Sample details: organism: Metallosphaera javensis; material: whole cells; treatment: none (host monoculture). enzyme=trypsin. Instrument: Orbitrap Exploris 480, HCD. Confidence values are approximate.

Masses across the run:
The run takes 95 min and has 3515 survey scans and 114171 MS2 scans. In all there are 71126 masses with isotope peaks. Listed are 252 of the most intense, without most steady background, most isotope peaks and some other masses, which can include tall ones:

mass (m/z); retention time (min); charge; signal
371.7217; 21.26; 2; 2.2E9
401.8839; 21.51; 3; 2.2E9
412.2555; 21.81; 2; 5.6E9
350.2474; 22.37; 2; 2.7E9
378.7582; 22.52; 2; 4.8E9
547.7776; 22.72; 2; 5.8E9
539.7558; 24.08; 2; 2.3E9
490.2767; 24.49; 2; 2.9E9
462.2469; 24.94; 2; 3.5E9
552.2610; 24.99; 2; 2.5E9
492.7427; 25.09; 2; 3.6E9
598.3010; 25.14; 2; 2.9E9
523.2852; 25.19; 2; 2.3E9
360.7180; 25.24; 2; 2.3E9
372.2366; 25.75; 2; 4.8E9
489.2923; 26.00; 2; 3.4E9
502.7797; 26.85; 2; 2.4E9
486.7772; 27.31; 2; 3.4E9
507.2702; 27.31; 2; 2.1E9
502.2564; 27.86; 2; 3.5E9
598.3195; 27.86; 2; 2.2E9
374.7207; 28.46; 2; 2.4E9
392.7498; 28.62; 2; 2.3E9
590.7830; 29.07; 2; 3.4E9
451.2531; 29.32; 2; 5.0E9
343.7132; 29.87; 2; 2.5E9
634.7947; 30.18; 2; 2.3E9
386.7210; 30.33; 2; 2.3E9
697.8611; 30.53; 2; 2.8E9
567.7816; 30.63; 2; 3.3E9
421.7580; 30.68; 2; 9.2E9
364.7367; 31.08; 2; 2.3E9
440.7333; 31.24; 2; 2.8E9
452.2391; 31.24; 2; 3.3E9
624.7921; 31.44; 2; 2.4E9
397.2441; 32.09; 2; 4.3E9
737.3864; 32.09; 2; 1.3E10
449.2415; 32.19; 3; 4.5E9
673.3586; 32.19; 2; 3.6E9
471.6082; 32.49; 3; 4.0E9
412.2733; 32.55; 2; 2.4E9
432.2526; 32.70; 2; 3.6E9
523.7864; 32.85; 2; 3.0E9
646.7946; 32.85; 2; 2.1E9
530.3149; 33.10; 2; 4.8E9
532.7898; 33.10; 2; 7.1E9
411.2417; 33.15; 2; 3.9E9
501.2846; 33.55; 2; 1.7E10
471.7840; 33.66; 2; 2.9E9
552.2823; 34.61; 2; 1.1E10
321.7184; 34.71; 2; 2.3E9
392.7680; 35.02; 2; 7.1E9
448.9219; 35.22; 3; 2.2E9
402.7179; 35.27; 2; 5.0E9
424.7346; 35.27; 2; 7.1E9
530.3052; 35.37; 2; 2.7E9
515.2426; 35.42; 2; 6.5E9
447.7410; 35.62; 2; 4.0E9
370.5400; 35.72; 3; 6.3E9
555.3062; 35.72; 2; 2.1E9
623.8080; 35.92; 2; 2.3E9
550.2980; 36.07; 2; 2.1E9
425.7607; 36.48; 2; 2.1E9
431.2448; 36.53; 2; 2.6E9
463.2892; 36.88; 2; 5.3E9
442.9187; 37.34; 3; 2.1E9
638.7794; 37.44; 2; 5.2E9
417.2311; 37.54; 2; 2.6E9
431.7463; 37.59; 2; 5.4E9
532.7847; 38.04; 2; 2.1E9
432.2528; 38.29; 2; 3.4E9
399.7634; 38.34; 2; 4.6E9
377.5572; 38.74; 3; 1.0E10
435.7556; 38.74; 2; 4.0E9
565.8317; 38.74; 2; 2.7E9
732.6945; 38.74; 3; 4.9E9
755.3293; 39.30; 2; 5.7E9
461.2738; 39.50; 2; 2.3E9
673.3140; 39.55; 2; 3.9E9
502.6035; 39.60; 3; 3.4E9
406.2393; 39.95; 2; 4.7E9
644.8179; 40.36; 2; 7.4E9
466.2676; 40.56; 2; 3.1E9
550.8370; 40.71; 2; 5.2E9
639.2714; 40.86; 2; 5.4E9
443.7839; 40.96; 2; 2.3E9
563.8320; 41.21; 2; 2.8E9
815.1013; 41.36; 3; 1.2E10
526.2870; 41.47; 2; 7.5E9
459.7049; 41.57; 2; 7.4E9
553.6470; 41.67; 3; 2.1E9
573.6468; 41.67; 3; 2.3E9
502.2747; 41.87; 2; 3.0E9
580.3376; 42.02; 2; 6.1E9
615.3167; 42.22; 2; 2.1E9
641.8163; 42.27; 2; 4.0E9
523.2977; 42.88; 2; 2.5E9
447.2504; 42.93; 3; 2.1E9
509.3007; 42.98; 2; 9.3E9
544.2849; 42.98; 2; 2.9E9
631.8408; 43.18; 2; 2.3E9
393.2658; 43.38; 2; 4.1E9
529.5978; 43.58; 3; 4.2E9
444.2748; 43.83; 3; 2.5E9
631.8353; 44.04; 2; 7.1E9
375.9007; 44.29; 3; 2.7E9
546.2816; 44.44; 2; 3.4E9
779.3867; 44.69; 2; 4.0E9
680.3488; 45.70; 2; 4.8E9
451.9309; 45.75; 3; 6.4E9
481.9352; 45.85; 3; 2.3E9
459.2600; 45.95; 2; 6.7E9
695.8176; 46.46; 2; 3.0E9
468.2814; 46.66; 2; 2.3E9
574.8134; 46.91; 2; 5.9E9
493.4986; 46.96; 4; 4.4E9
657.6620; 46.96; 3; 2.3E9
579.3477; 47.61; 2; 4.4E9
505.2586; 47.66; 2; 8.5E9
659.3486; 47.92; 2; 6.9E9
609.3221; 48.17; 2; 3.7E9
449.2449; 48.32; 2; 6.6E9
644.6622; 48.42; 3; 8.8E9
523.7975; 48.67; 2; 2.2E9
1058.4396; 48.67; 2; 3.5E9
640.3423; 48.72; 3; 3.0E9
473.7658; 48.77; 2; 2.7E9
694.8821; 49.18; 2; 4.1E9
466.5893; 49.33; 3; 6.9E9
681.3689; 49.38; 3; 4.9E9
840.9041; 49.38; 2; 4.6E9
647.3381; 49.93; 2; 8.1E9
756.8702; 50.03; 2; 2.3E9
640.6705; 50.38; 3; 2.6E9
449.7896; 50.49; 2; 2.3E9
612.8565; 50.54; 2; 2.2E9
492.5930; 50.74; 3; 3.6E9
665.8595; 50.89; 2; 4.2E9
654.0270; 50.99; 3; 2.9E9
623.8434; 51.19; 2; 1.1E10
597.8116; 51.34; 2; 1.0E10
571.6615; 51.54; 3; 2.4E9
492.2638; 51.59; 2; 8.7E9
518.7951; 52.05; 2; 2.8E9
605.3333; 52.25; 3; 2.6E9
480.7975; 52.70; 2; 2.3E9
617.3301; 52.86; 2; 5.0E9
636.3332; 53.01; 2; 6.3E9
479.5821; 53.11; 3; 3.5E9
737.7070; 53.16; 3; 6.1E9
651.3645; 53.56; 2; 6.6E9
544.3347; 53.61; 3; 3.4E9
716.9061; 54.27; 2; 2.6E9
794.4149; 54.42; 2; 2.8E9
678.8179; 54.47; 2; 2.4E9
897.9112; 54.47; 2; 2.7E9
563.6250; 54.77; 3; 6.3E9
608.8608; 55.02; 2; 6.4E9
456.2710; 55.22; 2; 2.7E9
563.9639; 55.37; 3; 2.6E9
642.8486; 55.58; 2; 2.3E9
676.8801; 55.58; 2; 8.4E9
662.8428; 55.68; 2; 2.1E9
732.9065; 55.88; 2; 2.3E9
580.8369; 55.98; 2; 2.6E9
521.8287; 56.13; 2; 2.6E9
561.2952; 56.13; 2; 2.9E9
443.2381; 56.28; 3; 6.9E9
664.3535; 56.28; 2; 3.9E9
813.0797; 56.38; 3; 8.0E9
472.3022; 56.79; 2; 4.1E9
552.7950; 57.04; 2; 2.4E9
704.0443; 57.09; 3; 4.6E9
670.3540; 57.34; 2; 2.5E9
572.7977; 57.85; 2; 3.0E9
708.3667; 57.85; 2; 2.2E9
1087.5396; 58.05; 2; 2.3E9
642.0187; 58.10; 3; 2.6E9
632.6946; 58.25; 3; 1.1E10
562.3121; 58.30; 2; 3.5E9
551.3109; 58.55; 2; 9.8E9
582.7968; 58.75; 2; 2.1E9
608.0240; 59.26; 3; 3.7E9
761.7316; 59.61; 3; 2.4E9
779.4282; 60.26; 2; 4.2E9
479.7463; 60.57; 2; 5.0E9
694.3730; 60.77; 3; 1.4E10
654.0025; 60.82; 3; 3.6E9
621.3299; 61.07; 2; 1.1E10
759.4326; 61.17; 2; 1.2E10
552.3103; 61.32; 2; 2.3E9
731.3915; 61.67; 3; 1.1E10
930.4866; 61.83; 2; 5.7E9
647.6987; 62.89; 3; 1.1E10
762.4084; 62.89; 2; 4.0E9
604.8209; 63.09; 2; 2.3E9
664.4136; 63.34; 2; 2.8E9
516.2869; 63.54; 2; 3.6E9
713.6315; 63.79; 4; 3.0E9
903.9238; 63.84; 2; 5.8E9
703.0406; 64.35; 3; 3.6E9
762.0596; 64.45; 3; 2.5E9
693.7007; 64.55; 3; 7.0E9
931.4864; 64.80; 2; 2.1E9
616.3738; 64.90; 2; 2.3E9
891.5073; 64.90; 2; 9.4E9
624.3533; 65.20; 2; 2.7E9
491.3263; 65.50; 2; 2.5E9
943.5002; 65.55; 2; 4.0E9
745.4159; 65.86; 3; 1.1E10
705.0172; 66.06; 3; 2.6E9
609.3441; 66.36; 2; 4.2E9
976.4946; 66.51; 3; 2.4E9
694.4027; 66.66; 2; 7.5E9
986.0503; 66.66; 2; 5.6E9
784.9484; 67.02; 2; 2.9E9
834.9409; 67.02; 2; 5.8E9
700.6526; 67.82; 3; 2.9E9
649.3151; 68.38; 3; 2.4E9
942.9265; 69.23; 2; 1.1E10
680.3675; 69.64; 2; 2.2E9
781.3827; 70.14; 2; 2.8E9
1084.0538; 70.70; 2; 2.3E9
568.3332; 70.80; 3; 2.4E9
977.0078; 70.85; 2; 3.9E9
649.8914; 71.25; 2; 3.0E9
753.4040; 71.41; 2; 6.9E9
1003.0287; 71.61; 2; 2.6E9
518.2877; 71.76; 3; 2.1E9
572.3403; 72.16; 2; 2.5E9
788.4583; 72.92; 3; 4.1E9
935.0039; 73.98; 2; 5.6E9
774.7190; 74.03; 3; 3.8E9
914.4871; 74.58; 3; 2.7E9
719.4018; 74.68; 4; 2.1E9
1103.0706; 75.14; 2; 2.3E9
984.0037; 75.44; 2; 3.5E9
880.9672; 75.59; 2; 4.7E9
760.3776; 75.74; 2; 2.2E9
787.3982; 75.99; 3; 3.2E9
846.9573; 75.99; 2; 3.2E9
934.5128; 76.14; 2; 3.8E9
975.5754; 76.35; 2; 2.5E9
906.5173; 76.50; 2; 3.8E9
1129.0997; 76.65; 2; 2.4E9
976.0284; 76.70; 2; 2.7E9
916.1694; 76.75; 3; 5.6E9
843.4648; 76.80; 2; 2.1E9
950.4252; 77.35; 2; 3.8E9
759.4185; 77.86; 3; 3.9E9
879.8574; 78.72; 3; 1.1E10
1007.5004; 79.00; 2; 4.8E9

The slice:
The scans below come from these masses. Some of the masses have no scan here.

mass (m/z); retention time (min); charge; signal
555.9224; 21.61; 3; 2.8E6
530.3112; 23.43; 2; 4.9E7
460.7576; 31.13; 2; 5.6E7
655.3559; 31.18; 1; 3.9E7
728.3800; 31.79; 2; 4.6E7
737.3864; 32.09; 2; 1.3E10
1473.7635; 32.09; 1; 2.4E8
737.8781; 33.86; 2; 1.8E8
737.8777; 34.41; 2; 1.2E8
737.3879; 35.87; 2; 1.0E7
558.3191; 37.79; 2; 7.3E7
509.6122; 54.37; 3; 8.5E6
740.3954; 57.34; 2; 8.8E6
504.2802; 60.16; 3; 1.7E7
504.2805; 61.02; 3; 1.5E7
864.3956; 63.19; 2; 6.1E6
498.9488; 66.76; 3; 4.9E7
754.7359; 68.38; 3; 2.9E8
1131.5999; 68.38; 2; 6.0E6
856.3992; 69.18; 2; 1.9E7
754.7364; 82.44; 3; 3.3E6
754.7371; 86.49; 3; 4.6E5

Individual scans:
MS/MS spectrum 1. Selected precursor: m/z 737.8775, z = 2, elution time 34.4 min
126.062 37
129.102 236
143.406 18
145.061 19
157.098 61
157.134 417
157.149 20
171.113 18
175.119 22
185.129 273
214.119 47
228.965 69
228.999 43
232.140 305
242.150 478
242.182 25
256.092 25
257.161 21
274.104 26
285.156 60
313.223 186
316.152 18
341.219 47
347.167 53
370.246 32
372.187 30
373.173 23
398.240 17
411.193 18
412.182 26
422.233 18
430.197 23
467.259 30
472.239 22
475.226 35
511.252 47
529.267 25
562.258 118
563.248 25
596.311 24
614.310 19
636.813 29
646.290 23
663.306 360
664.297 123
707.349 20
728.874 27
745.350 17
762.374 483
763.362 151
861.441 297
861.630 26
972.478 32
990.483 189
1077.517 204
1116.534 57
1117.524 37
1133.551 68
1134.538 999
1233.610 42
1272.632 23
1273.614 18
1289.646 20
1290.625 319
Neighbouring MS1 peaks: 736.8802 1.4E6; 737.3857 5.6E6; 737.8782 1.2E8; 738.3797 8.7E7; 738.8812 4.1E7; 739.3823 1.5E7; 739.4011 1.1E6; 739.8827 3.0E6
Proposed peptides:
1) AIGVGSQ[Deamidated]VVTSQDGR - 99%
Peak assignments:
129.102	internal GV-CO
145.061	internal GS
157.098	internal GV
157.134	a2
171.113	internal IG
175.119	y1
185.129	b2
214.119	internal GVG
232.140	y2
242.150	b3
256.092	internal GSQ[Deamidated]-H2O
274.104	internal GSQ[Deamidated]
313.223	a4
316.152	internal SQ[Deamidated]V
341.219	b4
347.167	y3
370.246	a5
373.173	y7-NH3^2+
398.240	b5
467.259	b6-H2O
475.226	y4
562.258	y5
614.310	b7
636.813	y13-H2O^2+
663.306	y6
728.874	prec-H2O^2+
745.350	y7-NH3
762.374	y7
861.441	y8
972.478	y9-H2O
990.483	y9
1077.517	y10
1116.534	y11-H2O
1134.538	y11
1233.610	y12
1290.625	y13

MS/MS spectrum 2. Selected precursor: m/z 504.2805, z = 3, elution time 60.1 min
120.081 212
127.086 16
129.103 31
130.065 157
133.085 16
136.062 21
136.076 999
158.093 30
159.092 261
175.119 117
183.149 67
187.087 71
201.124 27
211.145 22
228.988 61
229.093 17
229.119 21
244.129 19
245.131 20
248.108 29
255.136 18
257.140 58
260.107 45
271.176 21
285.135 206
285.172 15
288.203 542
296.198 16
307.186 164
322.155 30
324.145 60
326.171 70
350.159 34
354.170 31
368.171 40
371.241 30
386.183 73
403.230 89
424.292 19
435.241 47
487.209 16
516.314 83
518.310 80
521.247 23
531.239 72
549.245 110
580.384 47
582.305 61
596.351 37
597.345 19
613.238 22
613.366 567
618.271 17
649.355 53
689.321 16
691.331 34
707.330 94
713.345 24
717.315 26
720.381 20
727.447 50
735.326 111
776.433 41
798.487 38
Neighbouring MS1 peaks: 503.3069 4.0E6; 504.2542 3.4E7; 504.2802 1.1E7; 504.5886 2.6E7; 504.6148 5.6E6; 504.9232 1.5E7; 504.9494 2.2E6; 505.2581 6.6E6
Proposed peptides:
1) KPVVVGFAMFLM[Oxidation]R - 90%
Peak assignments:
120.081	Imm-F
158.093	y1-NH3
175.119	y1
322.155	y2
371.241	y3-CH4SO
424.292	b4
435.241	y3
518.310	y4-CH4SO
580.384	b6
582.305	y4
713.345	y5
720.381	y6-CH4SO
727.447	b7
798.487	b8
Apparently also in the isolation window: HFTYWYPLDLR/3 at m/z 504.25, with b2 285.135, y2 288.203, b3 386.183, y3 403.230, y4 516.314, b4 549.245, y5 613.366, b5 735.326, y6 776.433

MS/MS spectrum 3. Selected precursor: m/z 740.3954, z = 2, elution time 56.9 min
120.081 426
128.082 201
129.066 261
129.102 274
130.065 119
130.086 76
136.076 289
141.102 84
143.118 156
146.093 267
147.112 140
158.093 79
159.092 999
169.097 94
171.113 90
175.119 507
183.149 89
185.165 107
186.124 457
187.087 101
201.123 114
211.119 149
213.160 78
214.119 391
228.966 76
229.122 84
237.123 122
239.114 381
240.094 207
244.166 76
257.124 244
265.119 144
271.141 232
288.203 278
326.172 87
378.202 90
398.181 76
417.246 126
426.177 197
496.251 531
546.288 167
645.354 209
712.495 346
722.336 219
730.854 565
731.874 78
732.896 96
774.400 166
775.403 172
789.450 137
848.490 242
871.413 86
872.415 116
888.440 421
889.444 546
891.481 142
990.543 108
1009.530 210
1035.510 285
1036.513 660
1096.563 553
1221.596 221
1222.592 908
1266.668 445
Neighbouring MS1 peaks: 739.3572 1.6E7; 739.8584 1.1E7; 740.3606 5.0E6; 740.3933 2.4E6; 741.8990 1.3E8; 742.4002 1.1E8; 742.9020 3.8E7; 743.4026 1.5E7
Proposed peptides:
1) NVGISGYTLETLGR - 90%
Peak assignments:
136.076	Imm-Y
158.093	y1-NH3
175.119	y1
186.124	a2
214.119	b2
271.141	b3
378.202	internal YTL
731.874	prec-NH3^2+
789.450	y7
888.440	b9-NH3
1009.530	y9
1096.563	y10
1266.668	y12

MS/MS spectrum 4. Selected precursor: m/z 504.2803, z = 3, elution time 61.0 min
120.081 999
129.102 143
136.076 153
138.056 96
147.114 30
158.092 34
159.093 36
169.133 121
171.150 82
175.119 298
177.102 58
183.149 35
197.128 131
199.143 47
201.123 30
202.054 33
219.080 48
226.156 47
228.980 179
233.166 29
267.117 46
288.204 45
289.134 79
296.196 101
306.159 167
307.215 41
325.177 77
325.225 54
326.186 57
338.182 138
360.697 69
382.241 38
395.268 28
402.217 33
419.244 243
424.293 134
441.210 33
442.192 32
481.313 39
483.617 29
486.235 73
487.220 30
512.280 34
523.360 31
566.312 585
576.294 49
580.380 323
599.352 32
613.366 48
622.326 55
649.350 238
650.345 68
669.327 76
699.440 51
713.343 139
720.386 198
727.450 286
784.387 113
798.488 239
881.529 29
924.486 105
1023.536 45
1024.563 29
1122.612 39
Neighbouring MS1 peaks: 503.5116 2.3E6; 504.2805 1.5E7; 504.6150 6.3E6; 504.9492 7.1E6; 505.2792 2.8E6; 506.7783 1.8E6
The same precursor as scan 2. A modification may sit on another residue here, which would move the fragments between the two sites. Recurring here: scan 2's b4, b6, b7, b8, y1 and y5.
Proposed peptides:
1) KPVVVGFAM[Oxidation]FLMR - 99%
Peak assignments:
120.081	Imm-F
158.092	y1-NH3
169.133	internal PV-CO
171.150	internal VV-CO
175.119	y1
197.128	internal PV
199.143	internal VV
219.080	internal AM[Oxidation]
226.156	b2
289.134	y2-NH3
296.196	internal PVV
306.159	y2
307.215	b3-H2O
325.225	b3
395.268	internal PVVV
402.217	y3-NH3
419.244	y3
424.293	b4
486.235	y8-NH3^2+
523.360	b5
566.312	y4
580.380	b6
599.352	internal PVVVGF
649.350	y5-CH4SO
713.343	y5
720.386	y6-CH4SO
727.450	b7
784.387	y6
798.488	b8
881.529	b9-CH4SO
1122.612	y10-CH4SO

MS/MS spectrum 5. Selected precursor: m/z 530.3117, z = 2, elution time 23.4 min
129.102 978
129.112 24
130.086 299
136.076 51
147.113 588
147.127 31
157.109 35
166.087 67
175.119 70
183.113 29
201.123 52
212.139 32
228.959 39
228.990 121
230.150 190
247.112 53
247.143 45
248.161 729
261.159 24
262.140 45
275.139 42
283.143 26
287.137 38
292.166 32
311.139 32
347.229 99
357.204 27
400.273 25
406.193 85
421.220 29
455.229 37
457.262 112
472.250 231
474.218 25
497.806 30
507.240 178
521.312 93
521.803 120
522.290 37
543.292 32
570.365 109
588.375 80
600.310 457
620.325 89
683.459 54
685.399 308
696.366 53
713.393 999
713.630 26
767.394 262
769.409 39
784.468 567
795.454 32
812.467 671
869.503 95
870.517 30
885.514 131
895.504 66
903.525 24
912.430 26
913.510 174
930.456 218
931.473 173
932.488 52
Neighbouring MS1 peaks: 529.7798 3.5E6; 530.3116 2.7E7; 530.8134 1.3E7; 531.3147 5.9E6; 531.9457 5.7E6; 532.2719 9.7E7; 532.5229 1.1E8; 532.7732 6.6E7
Proposed peptides:
1) RLSDAGLVTK - 99%
Peak assignments:
129.102	y1-H2O
129.112	a1
130.086	y1-NH3
147.113	y1
183.113	internal LS-H2O
201.123	internal LS
230.150	y2-H2O
248.161	y2
347.229	y3
357.204	b7^2+
455.229	b4-NH3
457.262	b9^2+
472.250	b4
521.312	prec-H2O^2+
521.803	prec-NH3^2+
543.292	b5
570.365	y6-H2O
588.375	y6
600.310	b6
685.399	y7-H2O
696.366	b7-NH3
713.393	b7
784.468	a8
812.467	b8
885.514	y9-H2O
895.504	b9-H2O
903.525	y9
913.510	b9
Apparently also in the isolation window: KYFITGSDK/2 at m/z 529.78, with y2 262.140, b2 292.166, y4 406.193, y5 507.240, y6 620.325, y7 767.394, y8 930.456

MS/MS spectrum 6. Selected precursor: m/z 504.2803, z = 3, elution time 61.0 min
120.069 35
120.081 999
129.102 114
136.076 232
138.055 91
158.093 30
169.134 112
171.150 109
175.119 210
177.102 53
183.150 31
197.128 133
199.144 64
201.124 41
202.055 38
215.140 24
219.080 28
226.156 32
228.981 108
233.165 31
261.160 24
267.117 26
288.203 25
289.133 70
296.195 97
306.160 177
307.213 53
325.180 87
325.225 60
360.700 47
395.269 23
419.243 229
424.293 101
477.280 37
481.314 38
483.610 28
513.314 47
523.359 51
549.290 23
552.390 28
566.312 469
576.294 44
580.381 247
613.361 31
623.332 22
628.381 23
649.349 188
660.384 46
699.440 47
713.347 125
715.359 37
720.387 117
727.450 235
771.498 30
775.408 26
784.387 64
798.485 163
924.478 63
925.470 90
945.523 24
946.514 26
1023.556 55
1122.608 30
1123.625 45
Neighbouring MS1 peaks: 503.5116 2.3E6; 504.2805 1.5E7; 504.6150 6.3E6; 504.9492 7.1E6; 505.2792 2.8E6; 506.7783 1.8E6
The same precursor as scan 4 and at about the same time. Recurring here: that scan's b7, b8, y1, y2, y3, y4, y5 and y6.
Proposed peptides:
1) KPVVVGFAM[Oxidation]FLMR - 99%
Peak assignments:
120.081	Imm-F
158.093	y1-NH3
169.134	internal PV-CO
171.150	internal VV-CO
175.119	y1
197.128	internal PV
199.144	internal VV
219.080	internal AM[Oxidation]
226.156	b2
233.165	internal FL-CO
261.160	internal FL
289.133	y2-NH3
296.195	internal PVV
306.160	y2
307.213	b3-H2O
325.225	b3
419.243	y3
424.293	b4
523.359	b5
549.290	y4-NH3
552.390	a6
566.312	y4
580.381	b6
649.349	y5-CH4SO
713.347	y5
720.387	y6-CH4SO
727.450	b7
784.387	y6
798.485	b8
924.478	y8-CH4SO
945.523	b9
1122.608	y10-CH4SO

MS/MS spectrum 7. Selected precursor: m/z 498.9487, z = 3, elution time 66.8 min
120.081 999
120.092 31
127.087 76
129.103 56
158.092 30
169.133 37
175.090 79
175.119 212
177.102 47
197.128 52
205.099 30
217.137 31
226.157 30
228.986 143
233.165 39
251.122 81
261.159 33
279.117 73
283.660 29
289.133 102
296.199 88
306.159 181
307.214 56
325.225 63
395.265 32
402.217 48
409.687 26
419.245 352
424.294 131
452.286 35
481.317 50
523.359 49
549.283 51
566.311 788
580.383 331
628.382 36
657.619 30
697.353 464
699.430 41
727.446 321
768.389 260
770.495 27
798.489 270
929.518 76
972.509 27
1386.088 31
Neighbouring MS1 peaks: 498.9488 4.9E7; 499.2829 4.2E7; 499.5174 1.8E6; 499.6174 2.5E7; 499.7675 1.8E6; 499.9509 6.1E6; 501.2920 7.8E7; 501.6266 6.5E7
Relative to scan 4, this peptide measures about 15.99 Da lighter. Recurring here: scan 4's b5, b6, b7, b8, y1, y2, y3 and y4. Shifted by that mass: that scan's y5 to 697.353, y6 to 768.389.
Proposed peptides:
1) KPVVVGFAMFLMR - 99%
Peak assignments:
120.081	Imm-F
158.092	y1-NH3
169.133	internal PV-CO
175.119	y1
177.102	internal GF-CO
197.128	internal PV
205.099	internal GF
226.157	b2
233.165	internal FL-CO
251.122	internal MF-CO
261.159	internal FL
279.117	internal MF
283.660	y4^2+
289.133	y2-NH3
296.199	internal PVV
306.159	y2
307.214	b3-H2O
325.225	b3
395.265	internal PVVV
402.217	y3-NH3
419.245	y3
424.294	b4
452.286	internal PVVVG
523.359	b5
549.283	y4-NH3
566.311	y4
580.383	b6
697.353	y5
727.446	b7
768.389	y6
770.495	a8
798.489	b8
929.518	b9

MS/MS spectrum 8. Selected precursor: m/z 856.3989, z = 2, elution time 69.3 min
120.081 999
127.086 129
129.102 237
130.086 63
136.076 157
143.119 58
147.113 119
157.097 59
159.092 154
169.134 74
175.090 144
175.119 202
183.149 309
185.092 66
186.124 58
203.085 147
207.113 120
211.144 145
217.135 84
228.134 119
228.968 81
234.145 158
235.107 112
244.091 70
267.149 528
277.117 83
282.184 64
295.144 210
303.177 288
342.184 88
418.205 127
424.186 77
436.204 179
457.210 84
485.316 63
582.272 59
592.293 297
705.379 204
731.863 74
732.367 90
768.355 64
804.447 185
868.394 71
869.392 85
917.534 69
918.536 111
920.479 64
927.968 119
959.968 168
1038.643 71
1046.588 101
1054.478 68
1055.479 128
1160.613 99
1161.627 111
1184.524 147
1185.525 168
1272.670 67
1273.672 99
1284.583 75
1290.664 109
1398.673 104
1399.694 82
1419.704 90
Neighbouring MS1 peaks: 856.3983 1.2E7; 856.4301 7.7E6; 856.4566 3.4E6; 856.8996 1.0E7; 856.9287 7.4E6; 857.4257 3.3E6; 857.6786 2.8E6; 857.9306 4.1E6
Proposed peptides:
1) AMLNVEWTWYN[Deamidated]GAR - 80%
Peak assignments:
136.076	Imm-Y
159.092	Imm-W
175.090	a2
175.119	y1
203.085	b2
303.177	y3
418.205	y4
868.394	y7
1054.478	y8

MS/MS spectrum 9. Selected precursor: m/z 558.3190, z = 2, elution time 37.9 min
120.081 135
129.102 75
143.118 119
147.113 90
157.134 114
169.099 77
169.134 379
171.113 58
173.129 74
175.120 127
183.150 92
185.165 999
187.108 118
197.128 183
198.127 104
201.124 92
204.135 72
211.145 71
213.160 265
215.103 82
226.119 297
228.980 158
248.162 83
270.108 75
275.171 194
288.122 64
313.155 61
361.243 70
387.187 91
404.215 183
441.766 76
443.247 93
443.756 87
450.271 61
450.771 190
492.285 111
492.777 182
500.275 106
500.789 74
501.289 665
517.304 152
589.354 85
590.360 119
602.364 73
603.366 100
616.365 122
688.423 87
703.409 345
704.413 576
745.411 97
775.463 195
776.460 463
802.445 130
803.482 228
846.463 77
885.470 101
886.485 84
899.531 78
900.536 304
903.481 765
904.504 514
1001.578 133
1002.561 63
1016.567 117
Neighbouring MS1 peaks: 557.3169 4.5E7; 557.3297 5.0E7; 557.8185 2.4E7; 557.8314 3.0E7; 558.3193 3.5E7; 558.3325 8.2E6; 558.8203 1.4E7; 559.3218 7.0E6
Proposed peptides:
1) VLGTEVIEAGK - 99%
Peak assignments:
129.102	y1-H2O
147.113	y1
185.165	a2
187.108	y2-NH3
204.135	y2
213.160	b2
270.108	internal GTE-H2O
275.171	y3
288.122	internal GTE
387.187	y4-NH3
404.215	y4
500.275	b5
517.304	y5
616.365	y6
745.411	y7
846.463	y8
885.470	y9-H2O
903.481	y9
1016.567	y10

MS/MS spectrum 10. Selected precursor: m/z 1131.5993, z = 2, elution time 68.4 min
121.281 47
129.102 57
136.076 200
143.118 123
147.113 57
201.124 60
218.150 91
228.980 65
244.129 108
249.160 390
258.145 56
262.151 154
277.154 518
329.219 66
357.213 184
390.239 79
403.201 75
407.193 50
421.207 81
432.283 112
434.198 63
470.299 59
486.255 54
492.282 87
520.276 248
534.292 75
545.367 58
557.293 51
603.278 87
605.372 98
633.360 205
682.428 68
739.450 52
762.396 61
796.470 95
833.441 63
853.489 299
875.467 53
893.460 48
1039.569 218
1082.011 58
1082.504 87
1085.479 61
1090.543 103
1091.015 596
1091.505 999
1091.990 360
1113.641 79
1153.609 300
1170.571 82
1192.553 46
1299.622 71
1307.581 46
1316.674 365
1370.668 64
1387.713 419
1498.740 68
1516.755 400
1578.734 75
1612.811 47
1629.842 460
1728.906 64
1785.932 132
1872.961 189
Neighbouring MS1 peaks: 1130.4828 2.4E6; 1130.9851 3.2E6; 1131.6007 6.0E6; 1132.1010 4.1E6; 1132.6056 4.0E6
Proposed peptides:
1) IYISGVLEAYNWGGGHLTLAK - 99%
Peak assignments:
129.102	y1-H2O
136.076	Imm-Y
147.113	y1
201.124	y2-NH3
218.150	y2
244.129	internal SGV
249.160	a2
258.145	internal ISG
277.154	b2
357.213	internal ISGV
390.239	b3
421.207	internal YISG
432.283	y4
534.292	b5
545.367	y5
633.360	b6
682.428	y6
739.450	y7
796.470	y8
853.489	y9
893.460	y17^2+
1039.569	y10
1153.609	y11
1316.674	y12
1387.713	y13
1498.740	y14-H2O
1516.755	y14
1612.811	y15-NH3
1629.842	y15
1728.906	y16
1785.932	y17
1872.961	y18

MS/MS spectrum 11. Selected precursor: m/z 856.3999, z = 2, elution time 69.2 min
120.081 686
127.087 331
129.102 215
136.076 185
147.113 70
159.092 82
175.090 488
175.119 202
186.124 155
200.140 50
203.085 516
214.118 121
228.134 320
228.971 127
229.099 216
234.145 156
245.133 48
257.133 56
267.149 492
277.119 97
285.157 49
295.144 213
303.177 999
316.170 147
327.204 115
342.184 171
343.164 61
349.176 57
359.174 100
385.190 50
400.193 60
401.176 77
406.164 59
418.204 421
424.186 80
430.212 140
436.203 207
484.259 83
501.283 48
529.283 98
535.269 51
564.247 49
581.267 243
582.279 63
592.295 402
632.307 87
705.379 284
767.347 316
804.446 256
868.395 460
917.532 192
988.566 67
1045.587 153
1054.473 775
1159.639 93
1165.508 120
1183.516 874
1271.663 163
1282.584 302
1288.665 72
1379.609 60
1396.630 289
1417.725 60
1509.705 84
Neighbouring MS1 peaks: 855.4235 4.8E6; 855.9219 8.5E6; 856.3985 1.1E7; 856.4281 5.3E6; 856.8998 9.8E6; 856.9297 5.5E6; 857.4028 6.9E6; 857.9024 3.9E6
Proposed peptides:
1) AMLNVEWTWYN[Deamidated]GAR - 99%
Peak assignments:
136.076	Imm-Y
159.092	Imm-W
175.090	a2
175.119	y1
186.124	internal NV-CO
200.140	internal LN-CO
203.085	b2
214.118	internal NV
228.134	internal LN
245.133	internal ML
303.177	y3
316.170	b3
327.204	internal LNV
343.164	internal NVE
359.174	internal MLN
400.193	y4-H2O
401.176	y4-NH3
418.204	y4
430.212	b4
501.283	a5
529.283	b5
581.267	y5
767.347	y6
868.395	y7
1054.473	y8
1165.508	y9-H2O
1183.516	y9
1282.584	y10
1379.609	y11-NH3
1396.630	y11
1509.705	y12

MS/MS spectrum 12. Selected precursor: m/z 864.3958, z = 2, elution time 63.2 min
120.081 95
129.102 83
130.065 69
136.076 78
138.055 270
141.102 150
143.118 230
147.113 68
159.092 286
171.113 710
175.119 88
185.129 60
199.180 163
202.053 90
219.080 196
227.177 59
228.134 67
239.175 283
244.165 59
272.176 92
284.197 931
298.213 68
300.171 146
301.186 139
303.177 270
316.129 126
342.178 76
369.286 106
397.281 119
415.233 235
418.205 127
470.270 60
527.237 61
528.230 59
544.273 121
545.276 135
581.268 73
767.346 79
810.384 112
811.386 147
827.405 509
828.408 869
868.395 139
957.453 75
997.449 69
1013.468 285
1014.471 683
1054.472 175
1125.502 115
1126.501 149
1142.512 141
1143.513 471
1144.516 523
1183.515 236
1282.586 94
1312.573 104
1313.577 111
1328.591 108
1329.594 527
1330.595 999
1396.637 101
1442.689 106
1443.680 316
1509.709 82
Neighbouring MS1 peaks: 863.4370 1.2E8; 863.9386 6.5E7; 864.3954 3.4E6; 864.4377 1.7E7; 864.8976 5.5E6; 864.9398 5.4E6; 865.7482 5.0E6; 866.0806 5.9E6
Against scan 11, this peptide measures about 15.99 Da heavier. Shared peaks include scan 11's y5, y6, y7, y8, y9, y10, y11 and y12. Moved by the same mass: that scan's b2 to 219.080, b5 to 545.276.
Proposed peptides:
1) AM[Oxidation]LNVEWTWYN[Deamidated]GAR - 99%
Peak assignments:
136.076	Imm-Y
159.092	Imm-W
175.119	y1
219.080	b2
303.177	y3
418.205	y4
545.276	b5
581.268	y5
767.346	y6
868.395	y7
1054.472	y8
1183.515	y9
1282.586	y10
1396.637	y11
1509.709	y12

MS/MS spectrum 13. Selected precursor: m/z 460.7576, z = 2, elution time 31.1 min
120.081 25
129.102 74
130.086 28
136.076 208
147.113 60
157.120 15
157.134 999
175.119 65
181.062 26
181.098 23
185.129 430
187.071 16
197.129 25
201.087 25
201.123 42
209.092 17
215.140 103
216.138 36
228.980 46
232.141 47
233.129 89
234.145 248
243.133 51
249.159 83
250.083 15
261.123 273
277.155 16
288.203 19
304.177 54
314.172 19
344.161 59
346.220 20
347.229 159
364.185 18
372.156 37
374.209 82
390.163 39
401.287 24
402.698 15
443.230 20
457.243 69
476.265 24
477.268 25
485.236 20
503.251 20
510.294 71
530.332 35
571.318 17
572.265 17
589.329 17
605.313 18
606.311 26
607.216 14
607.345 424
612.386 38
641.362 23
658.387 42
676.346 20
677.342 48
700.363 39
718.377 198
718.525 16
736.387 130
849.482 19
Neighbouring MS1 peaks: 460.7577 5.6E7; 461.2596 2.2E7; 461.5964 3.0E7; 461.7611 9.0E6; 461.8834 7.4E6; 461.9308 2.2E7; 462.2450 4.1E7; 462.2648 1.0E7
Proposed peptides:
1) ALEPYISK - 99%
Peak assignments:
129.102	y1-H2O
130.086	y1-NH3
136.076	Imm-Y
147.113	y1
157.134	a2
185.129	b2
201.123	internal IS
215.140	internal LE-CO
216.138	y2-H2O
233.129	internal PY-CO
234.145	y2
243.133	internal LE
249.159	internal YI-CO
261.123	internal PY
277.155	internal YI
304.177	y5^2+
314.172	b3
347.229	y3
364.185	internal YIS
372.156	internal EPY-H2O
374.209	internal PYI
390.163	internal EPY
503.251	internal LEPY
510.294	y4
589.329	y5-H2O
607.345	y5
718.377	y6-H2O
736.387	y6
849.482	y7

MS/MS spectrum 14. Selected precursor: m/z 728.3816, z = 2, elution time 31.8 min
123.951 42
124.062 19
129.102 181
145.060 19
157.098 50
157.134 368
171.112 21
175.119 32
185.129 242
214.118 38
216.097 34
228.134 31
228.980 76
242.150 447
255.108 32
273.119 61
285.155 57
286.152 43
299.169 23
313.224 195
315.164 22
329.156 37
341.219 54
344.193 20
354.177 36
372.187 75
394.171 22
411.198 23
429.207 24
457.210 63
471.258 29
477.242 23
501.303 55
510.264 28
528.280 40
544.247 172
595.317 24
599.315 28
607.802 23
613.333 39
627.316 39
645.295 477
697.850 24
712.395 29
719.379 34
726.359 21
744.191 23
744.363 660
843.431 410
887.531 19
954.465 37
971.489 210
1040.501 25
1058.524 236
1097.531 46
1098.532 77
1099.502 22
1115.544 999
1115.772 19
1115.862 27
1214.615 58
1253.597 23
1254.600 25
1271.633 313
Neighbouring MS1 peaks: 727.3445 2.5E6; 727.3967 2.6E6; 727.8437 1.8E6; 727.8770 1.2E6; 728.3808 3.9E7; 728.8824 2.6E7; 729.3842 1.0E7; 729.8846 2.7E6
Relative to scan 1, the neutral mass is about 18.99 Da lighter. Recurring here: scan 1's b2, b3, b4 and y1. Moved by the same mass: scan 1's y9 to 971.489, y10 to 1058.524, y11 to 1115.544, y12 to 1214.615, y13 to 1271.633.
Proposed peptides:
1) AIGVGSQVVTSQD[Dehydrated]GR - 85%
Peak assignments:
129.102	internal GV-CO
145.060	internal GS
157.098	internal GV
157.134	a2
171.112	internal IG
175.119	y1
185.129	b2
214.118	internal GVG
216.097	internal SQ
228.134	internal QV
242.150	b3
255.108	internal GSQ-H2O
273.119	internal GSQ
313.224	a4
315.164	internal SQV
329.156	y3
341.219	b4
372.187	internal VGSQ
457.210	y4
477.242	y9-H2O^2+
544.247	y5
595.317	b7-H2O
613.333	b7
627.316	y13-H2O^2+
645.295	y6
712.395	b8
719.379	prec-H2O^2+
726.359	y7-H2O
744.363	y7
843.431	y8
954.465	y9-NH3
971.489	y9
1058.524	y10
1097.531	y11-H2O
1115.544	y11
1214.615	y12
1254.600	y13-NH3
1271.633	y13

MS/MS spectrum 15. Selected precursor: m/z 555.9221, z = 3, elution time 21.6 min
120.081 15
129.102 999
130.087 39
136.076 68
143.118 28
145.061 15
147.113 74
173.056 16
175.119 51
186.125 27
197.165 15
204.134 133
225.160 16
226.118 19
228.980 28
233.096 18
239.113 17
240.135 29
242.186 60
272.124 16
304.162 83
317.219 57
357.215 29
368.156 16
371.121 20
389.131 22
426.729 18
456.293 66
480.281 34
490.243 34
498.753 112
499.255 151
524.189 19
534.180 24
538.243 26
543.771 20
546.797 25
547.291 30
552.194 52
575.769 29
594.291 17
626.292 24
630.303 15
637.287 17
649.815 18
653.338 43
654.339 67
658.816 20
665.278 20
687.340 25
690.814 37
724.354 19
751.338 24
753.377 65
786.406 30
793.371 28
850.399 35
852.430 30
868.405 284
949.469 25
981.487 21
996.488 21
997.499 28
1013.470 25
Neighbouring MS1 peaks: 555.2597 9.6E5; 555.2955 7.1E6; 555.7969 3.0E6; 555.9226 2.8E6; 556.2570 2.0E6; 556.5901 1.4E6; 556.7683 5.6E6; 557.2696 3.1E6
Proposed peptides:
1) DGIETHYVGM[Oxidation]KDER - 90%
Peak assignments:
136.076	Imm-Y
145.061	a2
173.056	b2
175.119	y1
304.162	y2
543.771	y9-CH4SO^2+
575.769	y9^2+
594.291	y10-CH4SO^2+
626.292	y10^2+
658.816	y11-CH4SO^2+
687.340	y6-CH4SO
690.814	y11^2+
751.338	y6
786.406	y7-CH4SO
850.399	y7
949.469	y8-CH4SO
1013.470	y8
Apparently also in the isolation window: LKDGSEYIGK/2 at m/z 555.30, with y1 147.113, y2 204.134, b2 242.186, y3 317.219, b3 357.215, y4 480.281, y7 753.377, b7 793.371, y8 868.405

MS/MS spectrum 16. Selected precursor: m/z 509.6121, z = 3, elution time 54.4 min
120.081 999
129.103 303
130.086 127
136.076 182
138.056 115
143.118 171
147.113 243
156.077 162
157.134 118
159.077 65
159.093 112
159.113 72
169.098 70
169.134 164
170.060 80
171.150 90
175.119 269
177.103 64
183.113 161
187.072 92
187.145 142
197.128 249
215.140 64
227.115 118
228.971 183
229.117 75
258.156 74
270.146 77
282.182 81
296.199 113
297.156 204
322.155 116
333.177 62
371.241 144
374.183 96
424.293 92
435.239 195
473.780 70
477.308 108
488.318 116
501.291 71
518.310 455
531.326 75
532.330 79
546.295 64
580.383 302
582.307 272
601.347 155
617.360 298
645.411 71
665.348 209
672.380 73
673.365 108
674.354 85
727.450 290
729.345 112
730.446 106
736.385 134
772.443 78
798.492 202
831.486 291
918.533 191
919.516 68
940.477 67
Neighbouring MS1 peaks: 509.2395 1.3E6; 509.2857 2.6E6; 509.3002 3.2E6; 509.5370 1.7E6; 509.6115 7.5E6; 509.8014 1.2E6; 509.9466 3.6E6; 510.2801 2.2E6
Relative to scan 2, the neutral mass is about 15.99 Da heavier. Shared peaks include that scan's b4, b6, b7, b8, y1, y2, y3 and y4. Moved by the same mass: scan 2's y5 to 729.345.
Proposed peptides:
1) KPVVVGFAM[Oxidation]FLM[Oxidation]R - 99%
Peak assignments:
120.081	Imm-F
175.119	y1
258.156	y2-CH4SO
282.182	b6-NH3^2+
296.199	internal PVV
322.155	y2
371.241	y3-CH4SO
424.293	b4
435.239	y3
518.310	y4-CH4SO
580.383	b6
582.307	y4
665.348	y5-CH4SO
727.450	b7
729.345	y5
736.385	y6-CH4SO
798.492	b8
940.477	y8-CH4SO

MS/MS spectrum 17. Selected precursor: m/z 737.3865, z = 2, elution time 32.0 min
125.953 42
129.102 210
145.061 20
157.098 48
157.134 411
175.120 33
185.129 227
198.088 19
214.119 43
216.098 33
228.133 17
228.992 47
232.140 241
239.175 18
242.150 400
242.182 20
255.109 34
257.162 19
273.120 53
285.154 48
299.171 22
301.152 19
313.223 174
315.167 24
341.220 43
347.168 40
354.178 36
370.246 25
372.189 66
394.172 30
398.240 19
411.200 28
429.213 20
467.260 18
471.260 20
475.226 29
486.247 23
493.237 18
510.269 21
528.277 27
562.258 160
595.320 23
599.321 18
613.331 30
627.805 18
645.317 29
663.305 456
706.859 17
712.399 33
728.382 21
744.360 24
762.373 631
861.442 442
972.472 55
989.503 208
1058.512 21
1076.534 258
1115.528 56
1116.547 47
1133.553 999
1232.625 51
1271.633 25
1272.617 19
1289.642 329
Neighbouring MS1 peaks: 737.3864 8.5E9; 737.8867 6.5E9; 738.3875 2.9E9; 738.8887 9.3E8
Relative to scan 1, the neutral mass is about 0.98 Da lighter. The peaks in common include scan 1's y1, y2, y3, y4, y5, y6, y7 and y8. Moved by the same mass: that scan's b7 to 613.331, y9 to 989.503, y10 to 1076.534, y11 to 1133.553, y12 to 1232.625.
Proposed peptides:
1) AIGVGSQVVTSQDGR - 99%
Peak assignments:
129.102	internal GV-CO
145.061	internal GS
157.098	internal GV
157.134	a2
175.120	y1
185.129	b2
198.088	internal SQ-H2O
214.119	internal GVG
216.098	internal SQ
228.133	internal QV
232.140	y2
242.150	b3
255.109	internal GSQ-H2O
273.120	internal GSQ
301.152	internal GVGS
313.223	a4
315.167	internal SQV
341.220	b4
347.168	y3
370.246	a5
372.189	internal VGSQ
398.240	b5
467.260	b6-H2O
475.226	y4
486.247	y9-H2O^2+
562.258	y5
595.320	b7-H2O
613.331	b7
663.305	y6
712.399	b8
728.382	prec-H2O^2+
744.360	y7-H2O
762.373	y7
861.442	y8
972.472	y9-NH3
989.503	y9
1076.534	y10
1133.553	y11
1232.625	y12
1271.633	y13-H2O
1272.617	y13-NH3
1289.642	y13

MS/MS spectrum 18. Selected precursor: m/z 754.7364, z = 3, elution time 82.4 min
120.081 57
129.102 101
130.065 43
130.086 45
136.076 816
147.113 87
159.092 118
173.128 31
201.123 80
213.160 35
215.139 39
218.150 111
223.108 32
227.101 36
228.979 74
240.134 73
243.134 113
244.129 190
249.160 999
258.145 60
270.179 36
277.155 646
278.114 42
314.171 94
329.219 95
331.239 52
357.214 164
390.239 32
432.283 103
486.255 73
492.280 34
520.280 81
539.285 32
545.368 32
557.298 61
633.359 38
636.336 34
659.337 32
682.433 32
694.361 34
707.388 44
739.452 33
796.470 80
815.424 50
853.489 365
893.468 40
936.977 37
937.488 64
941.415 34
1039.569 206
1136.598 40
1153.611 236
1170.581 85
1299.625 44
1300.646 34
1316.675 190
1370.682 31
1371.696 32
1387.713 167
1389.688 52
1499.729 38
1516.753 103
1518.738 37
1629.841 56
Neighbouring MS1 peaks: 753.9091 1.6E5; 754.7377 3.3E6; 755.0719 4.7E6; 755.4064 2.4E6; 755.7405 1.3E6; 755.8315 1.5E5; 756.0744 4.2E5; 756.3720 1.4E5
Same neutral mass as scan 10, in a different charge state, but 14 min later. The peaks in common include that scan's y9, y10, y11, y12, y13, y14, y15 and y17^2+.
Proposed peptides:
1) IYISGVLEAYNWGGGHLTLAK - 99%
Peak assignments:
129.102	y1-H2O
130.086	y1-NH3
136.076	Imm-Y
147.113	y1
159.092	Imm-W
201.123	y2-NH3
213.160	internal VL
215.139	internal LT
218.150	y2
240.134	internal ISG-H2O
243.134	internal LE
244.129	internal SGV
249.160	a2
258.145	internal ISG
277.155	b2
278.114	internal YN
314.171	internal LEA
357.214	internal ISGV
390.239	b3
432.283	y4
545.368	y5
633.359	b6
694.361	y13^2+
739.452	y7
796.470	y8
815.424	y15^2+
853.489	y9
893.468	y17^2+
936.977	y18^2+
1039.569	y10
1136.598	y11-NH3
1153.611	y11
1316.675	y12
1370.682	y13-NH3
1371.696	y13-NH3 13C
1387.713	y13
1499.729	y14-NH3
1516.753	y14
1629.841	y15

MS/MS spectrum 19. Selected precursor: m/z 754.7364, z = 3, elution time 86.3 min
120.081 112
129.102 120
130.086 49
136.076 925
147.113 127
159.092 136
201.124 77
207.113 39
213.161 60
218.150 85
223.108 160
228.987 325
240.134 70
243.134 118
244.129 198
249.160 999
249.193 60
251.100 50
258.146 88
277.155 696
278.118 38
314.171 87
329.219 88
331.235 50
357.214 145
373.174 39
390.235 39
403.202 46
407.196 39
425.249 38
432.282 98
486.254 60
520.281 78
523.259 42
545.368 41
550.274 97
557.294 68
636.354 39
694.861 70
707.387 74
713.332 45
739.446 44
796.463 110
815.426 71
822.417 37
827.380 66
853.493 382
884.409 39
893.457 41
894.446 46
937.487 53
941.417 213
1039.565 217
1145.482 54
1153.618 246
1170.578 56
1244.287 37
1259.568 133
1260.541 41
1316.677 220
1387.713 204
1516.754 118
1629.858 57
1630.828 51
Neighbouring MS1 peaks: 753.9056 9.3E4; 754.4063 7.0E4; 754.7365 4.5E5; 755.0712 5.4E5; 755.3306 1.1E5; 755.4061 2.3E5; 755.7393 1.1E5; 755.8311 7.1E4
Same precursor as scan 18, but 4 min later. The peaks in common include that scan's y10, y11, y12, y13, y14, y15, y15^2+ and y17^2+.
Proposed peptides:
1) IYISGVLEAYNWGGGHLTLAK - 99%
Peak assignments:
129.102	y1-H2O
130.086	y1-NH3
136.076	Imm-Y
147.113	y1
159.092	Imm-W
201.124	y2-NH3
213.161	internal VL
218.150	y2
240.134	internal ISG-H2O
243.134	internal LE
244.129	internal SGV
249.160	a2
258.146	internal ISG
277.155	b2
314.171	internal LEA
331.235	y3
357.214	internal ISGV
390.235	b3
432.282	y4
520.281	y10^2+
545.368	y5
739.446	y7
796.463	y8
815.426	y15^2+
853.493	y9
893.457	y17^2+
1039.565	y10
1153.618	y11
1316.677	y12
1387.713	y13
1516.754	y14
1629.858	y15

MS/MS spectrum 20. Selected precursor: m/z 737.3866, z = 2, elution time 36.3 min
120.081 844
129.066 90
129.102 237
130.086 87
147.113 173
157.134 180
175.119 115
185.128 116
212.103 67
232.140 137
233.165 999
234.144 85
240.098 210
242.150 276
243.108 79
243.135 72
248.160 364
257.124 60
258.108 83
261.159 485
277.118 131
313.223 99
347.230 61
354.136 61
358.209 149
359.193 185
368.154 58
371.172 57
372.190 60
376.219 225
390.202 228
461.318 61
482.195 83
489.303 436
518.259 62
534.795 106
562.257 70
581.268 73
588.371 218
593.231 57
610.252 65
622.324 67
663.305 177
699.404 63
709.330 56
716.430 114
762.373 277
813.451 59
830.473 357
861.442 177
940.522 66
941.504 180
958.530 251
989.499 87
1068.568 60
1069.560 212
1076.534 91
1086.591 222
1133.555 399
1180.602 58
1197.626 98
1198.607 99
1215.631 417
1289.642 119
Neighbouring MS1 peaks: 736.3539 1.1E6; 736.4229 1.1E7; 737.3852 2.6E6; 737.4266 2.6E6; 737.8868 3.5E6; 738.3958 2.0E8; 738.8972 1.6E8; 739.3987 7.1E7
Same precursor as scan 17, but 4 min later. Shared peaks include scan 17's y5, y6, y7, y8, y9, y10, y11 and y13.
Proposed peptides:
1) AIGVGSQVVTSQDGR - 99%
Peak assignments:
157.134	a2
175.119	y1
185.128	b2
232.140	y2
242.150	b3
372.190	internal VGSQ
562.257	y5
663.305	y6
762.373	y7
861.442	y8
989.499	y9
1076.534	y10
1133.555	y11
1289.642	y13

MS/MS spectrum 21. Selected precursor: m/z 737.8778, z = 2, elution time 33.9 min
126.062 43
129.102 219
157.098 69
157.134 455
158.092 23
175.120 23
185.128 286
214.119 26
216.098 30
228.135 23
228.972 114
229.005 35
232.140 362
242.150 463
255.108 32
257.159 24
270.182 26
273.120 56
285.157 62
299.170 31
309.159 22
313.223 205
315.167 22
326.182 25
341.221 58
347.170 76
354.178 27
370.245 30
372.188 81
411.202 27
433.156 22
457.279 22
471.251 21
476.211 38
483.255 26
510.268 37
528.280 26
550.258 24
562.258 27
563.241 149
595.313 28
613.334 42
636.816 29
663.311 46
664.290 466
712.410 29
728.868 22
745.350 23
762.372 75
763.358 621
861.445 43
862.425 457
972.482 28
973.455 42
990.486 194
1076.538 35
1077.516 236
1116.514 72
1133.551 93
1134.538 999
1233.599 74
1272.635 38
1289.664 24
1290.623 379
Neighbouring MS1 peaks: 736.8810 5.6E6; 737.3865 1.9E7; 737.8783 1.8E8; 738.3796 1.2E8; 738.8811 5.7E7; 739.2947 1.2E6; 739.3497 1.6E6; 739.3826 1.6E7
Same precursor as scan 1. A modification may sit on another residue here, which would move the fragments between the two sites. The peaks in common include that scan's y1, y2, y3, y9, y10, y11, y12 and y13.
Proposed peptides:
1) AIGVGSQVVTSQ[Deamidated]DGR - 99%
Peak assignments:
129.102	internal GV-CO
157.098	internal GV
157.134	a2
158.092	y1-NH3
175.120	y1
185.128	b2
214.119	internal GVG
216.098	internal SQ
228.135	internal QV
232.140	y2
242.150	b3
255.108	internal GSQ-H2O
270.182	internal IGV
273.120	internal GSQ
313.223	a4
315.167	internal SQV
341.221	b4
347.170	y3
372.188	internal VGSQ
433.156	internal TSQ[Deamidated]D
476.211	y4
563.241	y5
613.334	b7
636.816	y13-H2O^2+
664.290	y6
728.868	prec-H2O^2+
745.350	y7-H2O
763.358	y7
862.425	y8
972.482	y9-H2O
973.455	y9-NH3
990.486	y9
1077.516	y10
1134.538	y11
1233.599	y12
1290.623	y13

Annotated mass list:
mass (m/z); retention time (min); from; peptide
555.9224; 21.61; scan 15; DGIETHYVGM[Oxidation]KDER
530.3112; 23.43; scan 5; RLSDAGLVTK
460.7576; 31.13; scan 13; ALEPYISK
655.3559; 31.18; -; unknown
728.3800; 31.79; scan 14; AIGVGSQVVTSQD[Dehydrated]GR
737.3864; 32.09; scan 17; AIGVGSQVVTSQDGR
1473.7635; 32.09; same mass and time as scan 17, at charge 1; AIGVGSQVVTSQDGR
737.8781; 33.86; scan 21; AIGVGSQVVTSQ[Deamidated]DGR
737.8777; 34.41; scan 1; AIGVGSQ[Deamidated]VVTSQDGR
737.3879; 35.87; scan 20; AIGVGSQVVTSQDGR
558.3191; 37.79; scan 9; VLGTEVIEAGK
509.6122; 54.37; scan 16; KPVVVGFAM[Oxidation]FLM[Oxidation]R
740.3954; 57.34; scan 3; NVGISGYTLETLGR
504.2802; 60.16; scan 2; KPVVVGFAMFLM[Oxidation]R
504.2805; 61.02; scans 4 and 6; KPVVVGFAM[Oxidation]FLMR
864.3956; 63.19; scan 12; AM[Oxidation]LNVEWTWYN[Deamidated]GAR
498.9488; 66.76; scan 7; KPVVVGFAMFLMR
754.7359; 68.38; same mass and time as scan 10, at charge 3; IYISGVLEAYNWGGGHLTLAK
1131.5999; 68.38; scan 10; IYISGVLEAYNWGGGHLTLAK
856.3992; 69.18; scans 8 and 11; AMLNVEWTWYN[Deamidated]GAR
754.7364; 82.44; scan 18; IYISGVLEAYNWGGGHLTLAK
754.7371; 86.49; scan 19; IYISGVLEAYNWGGGHLTLAK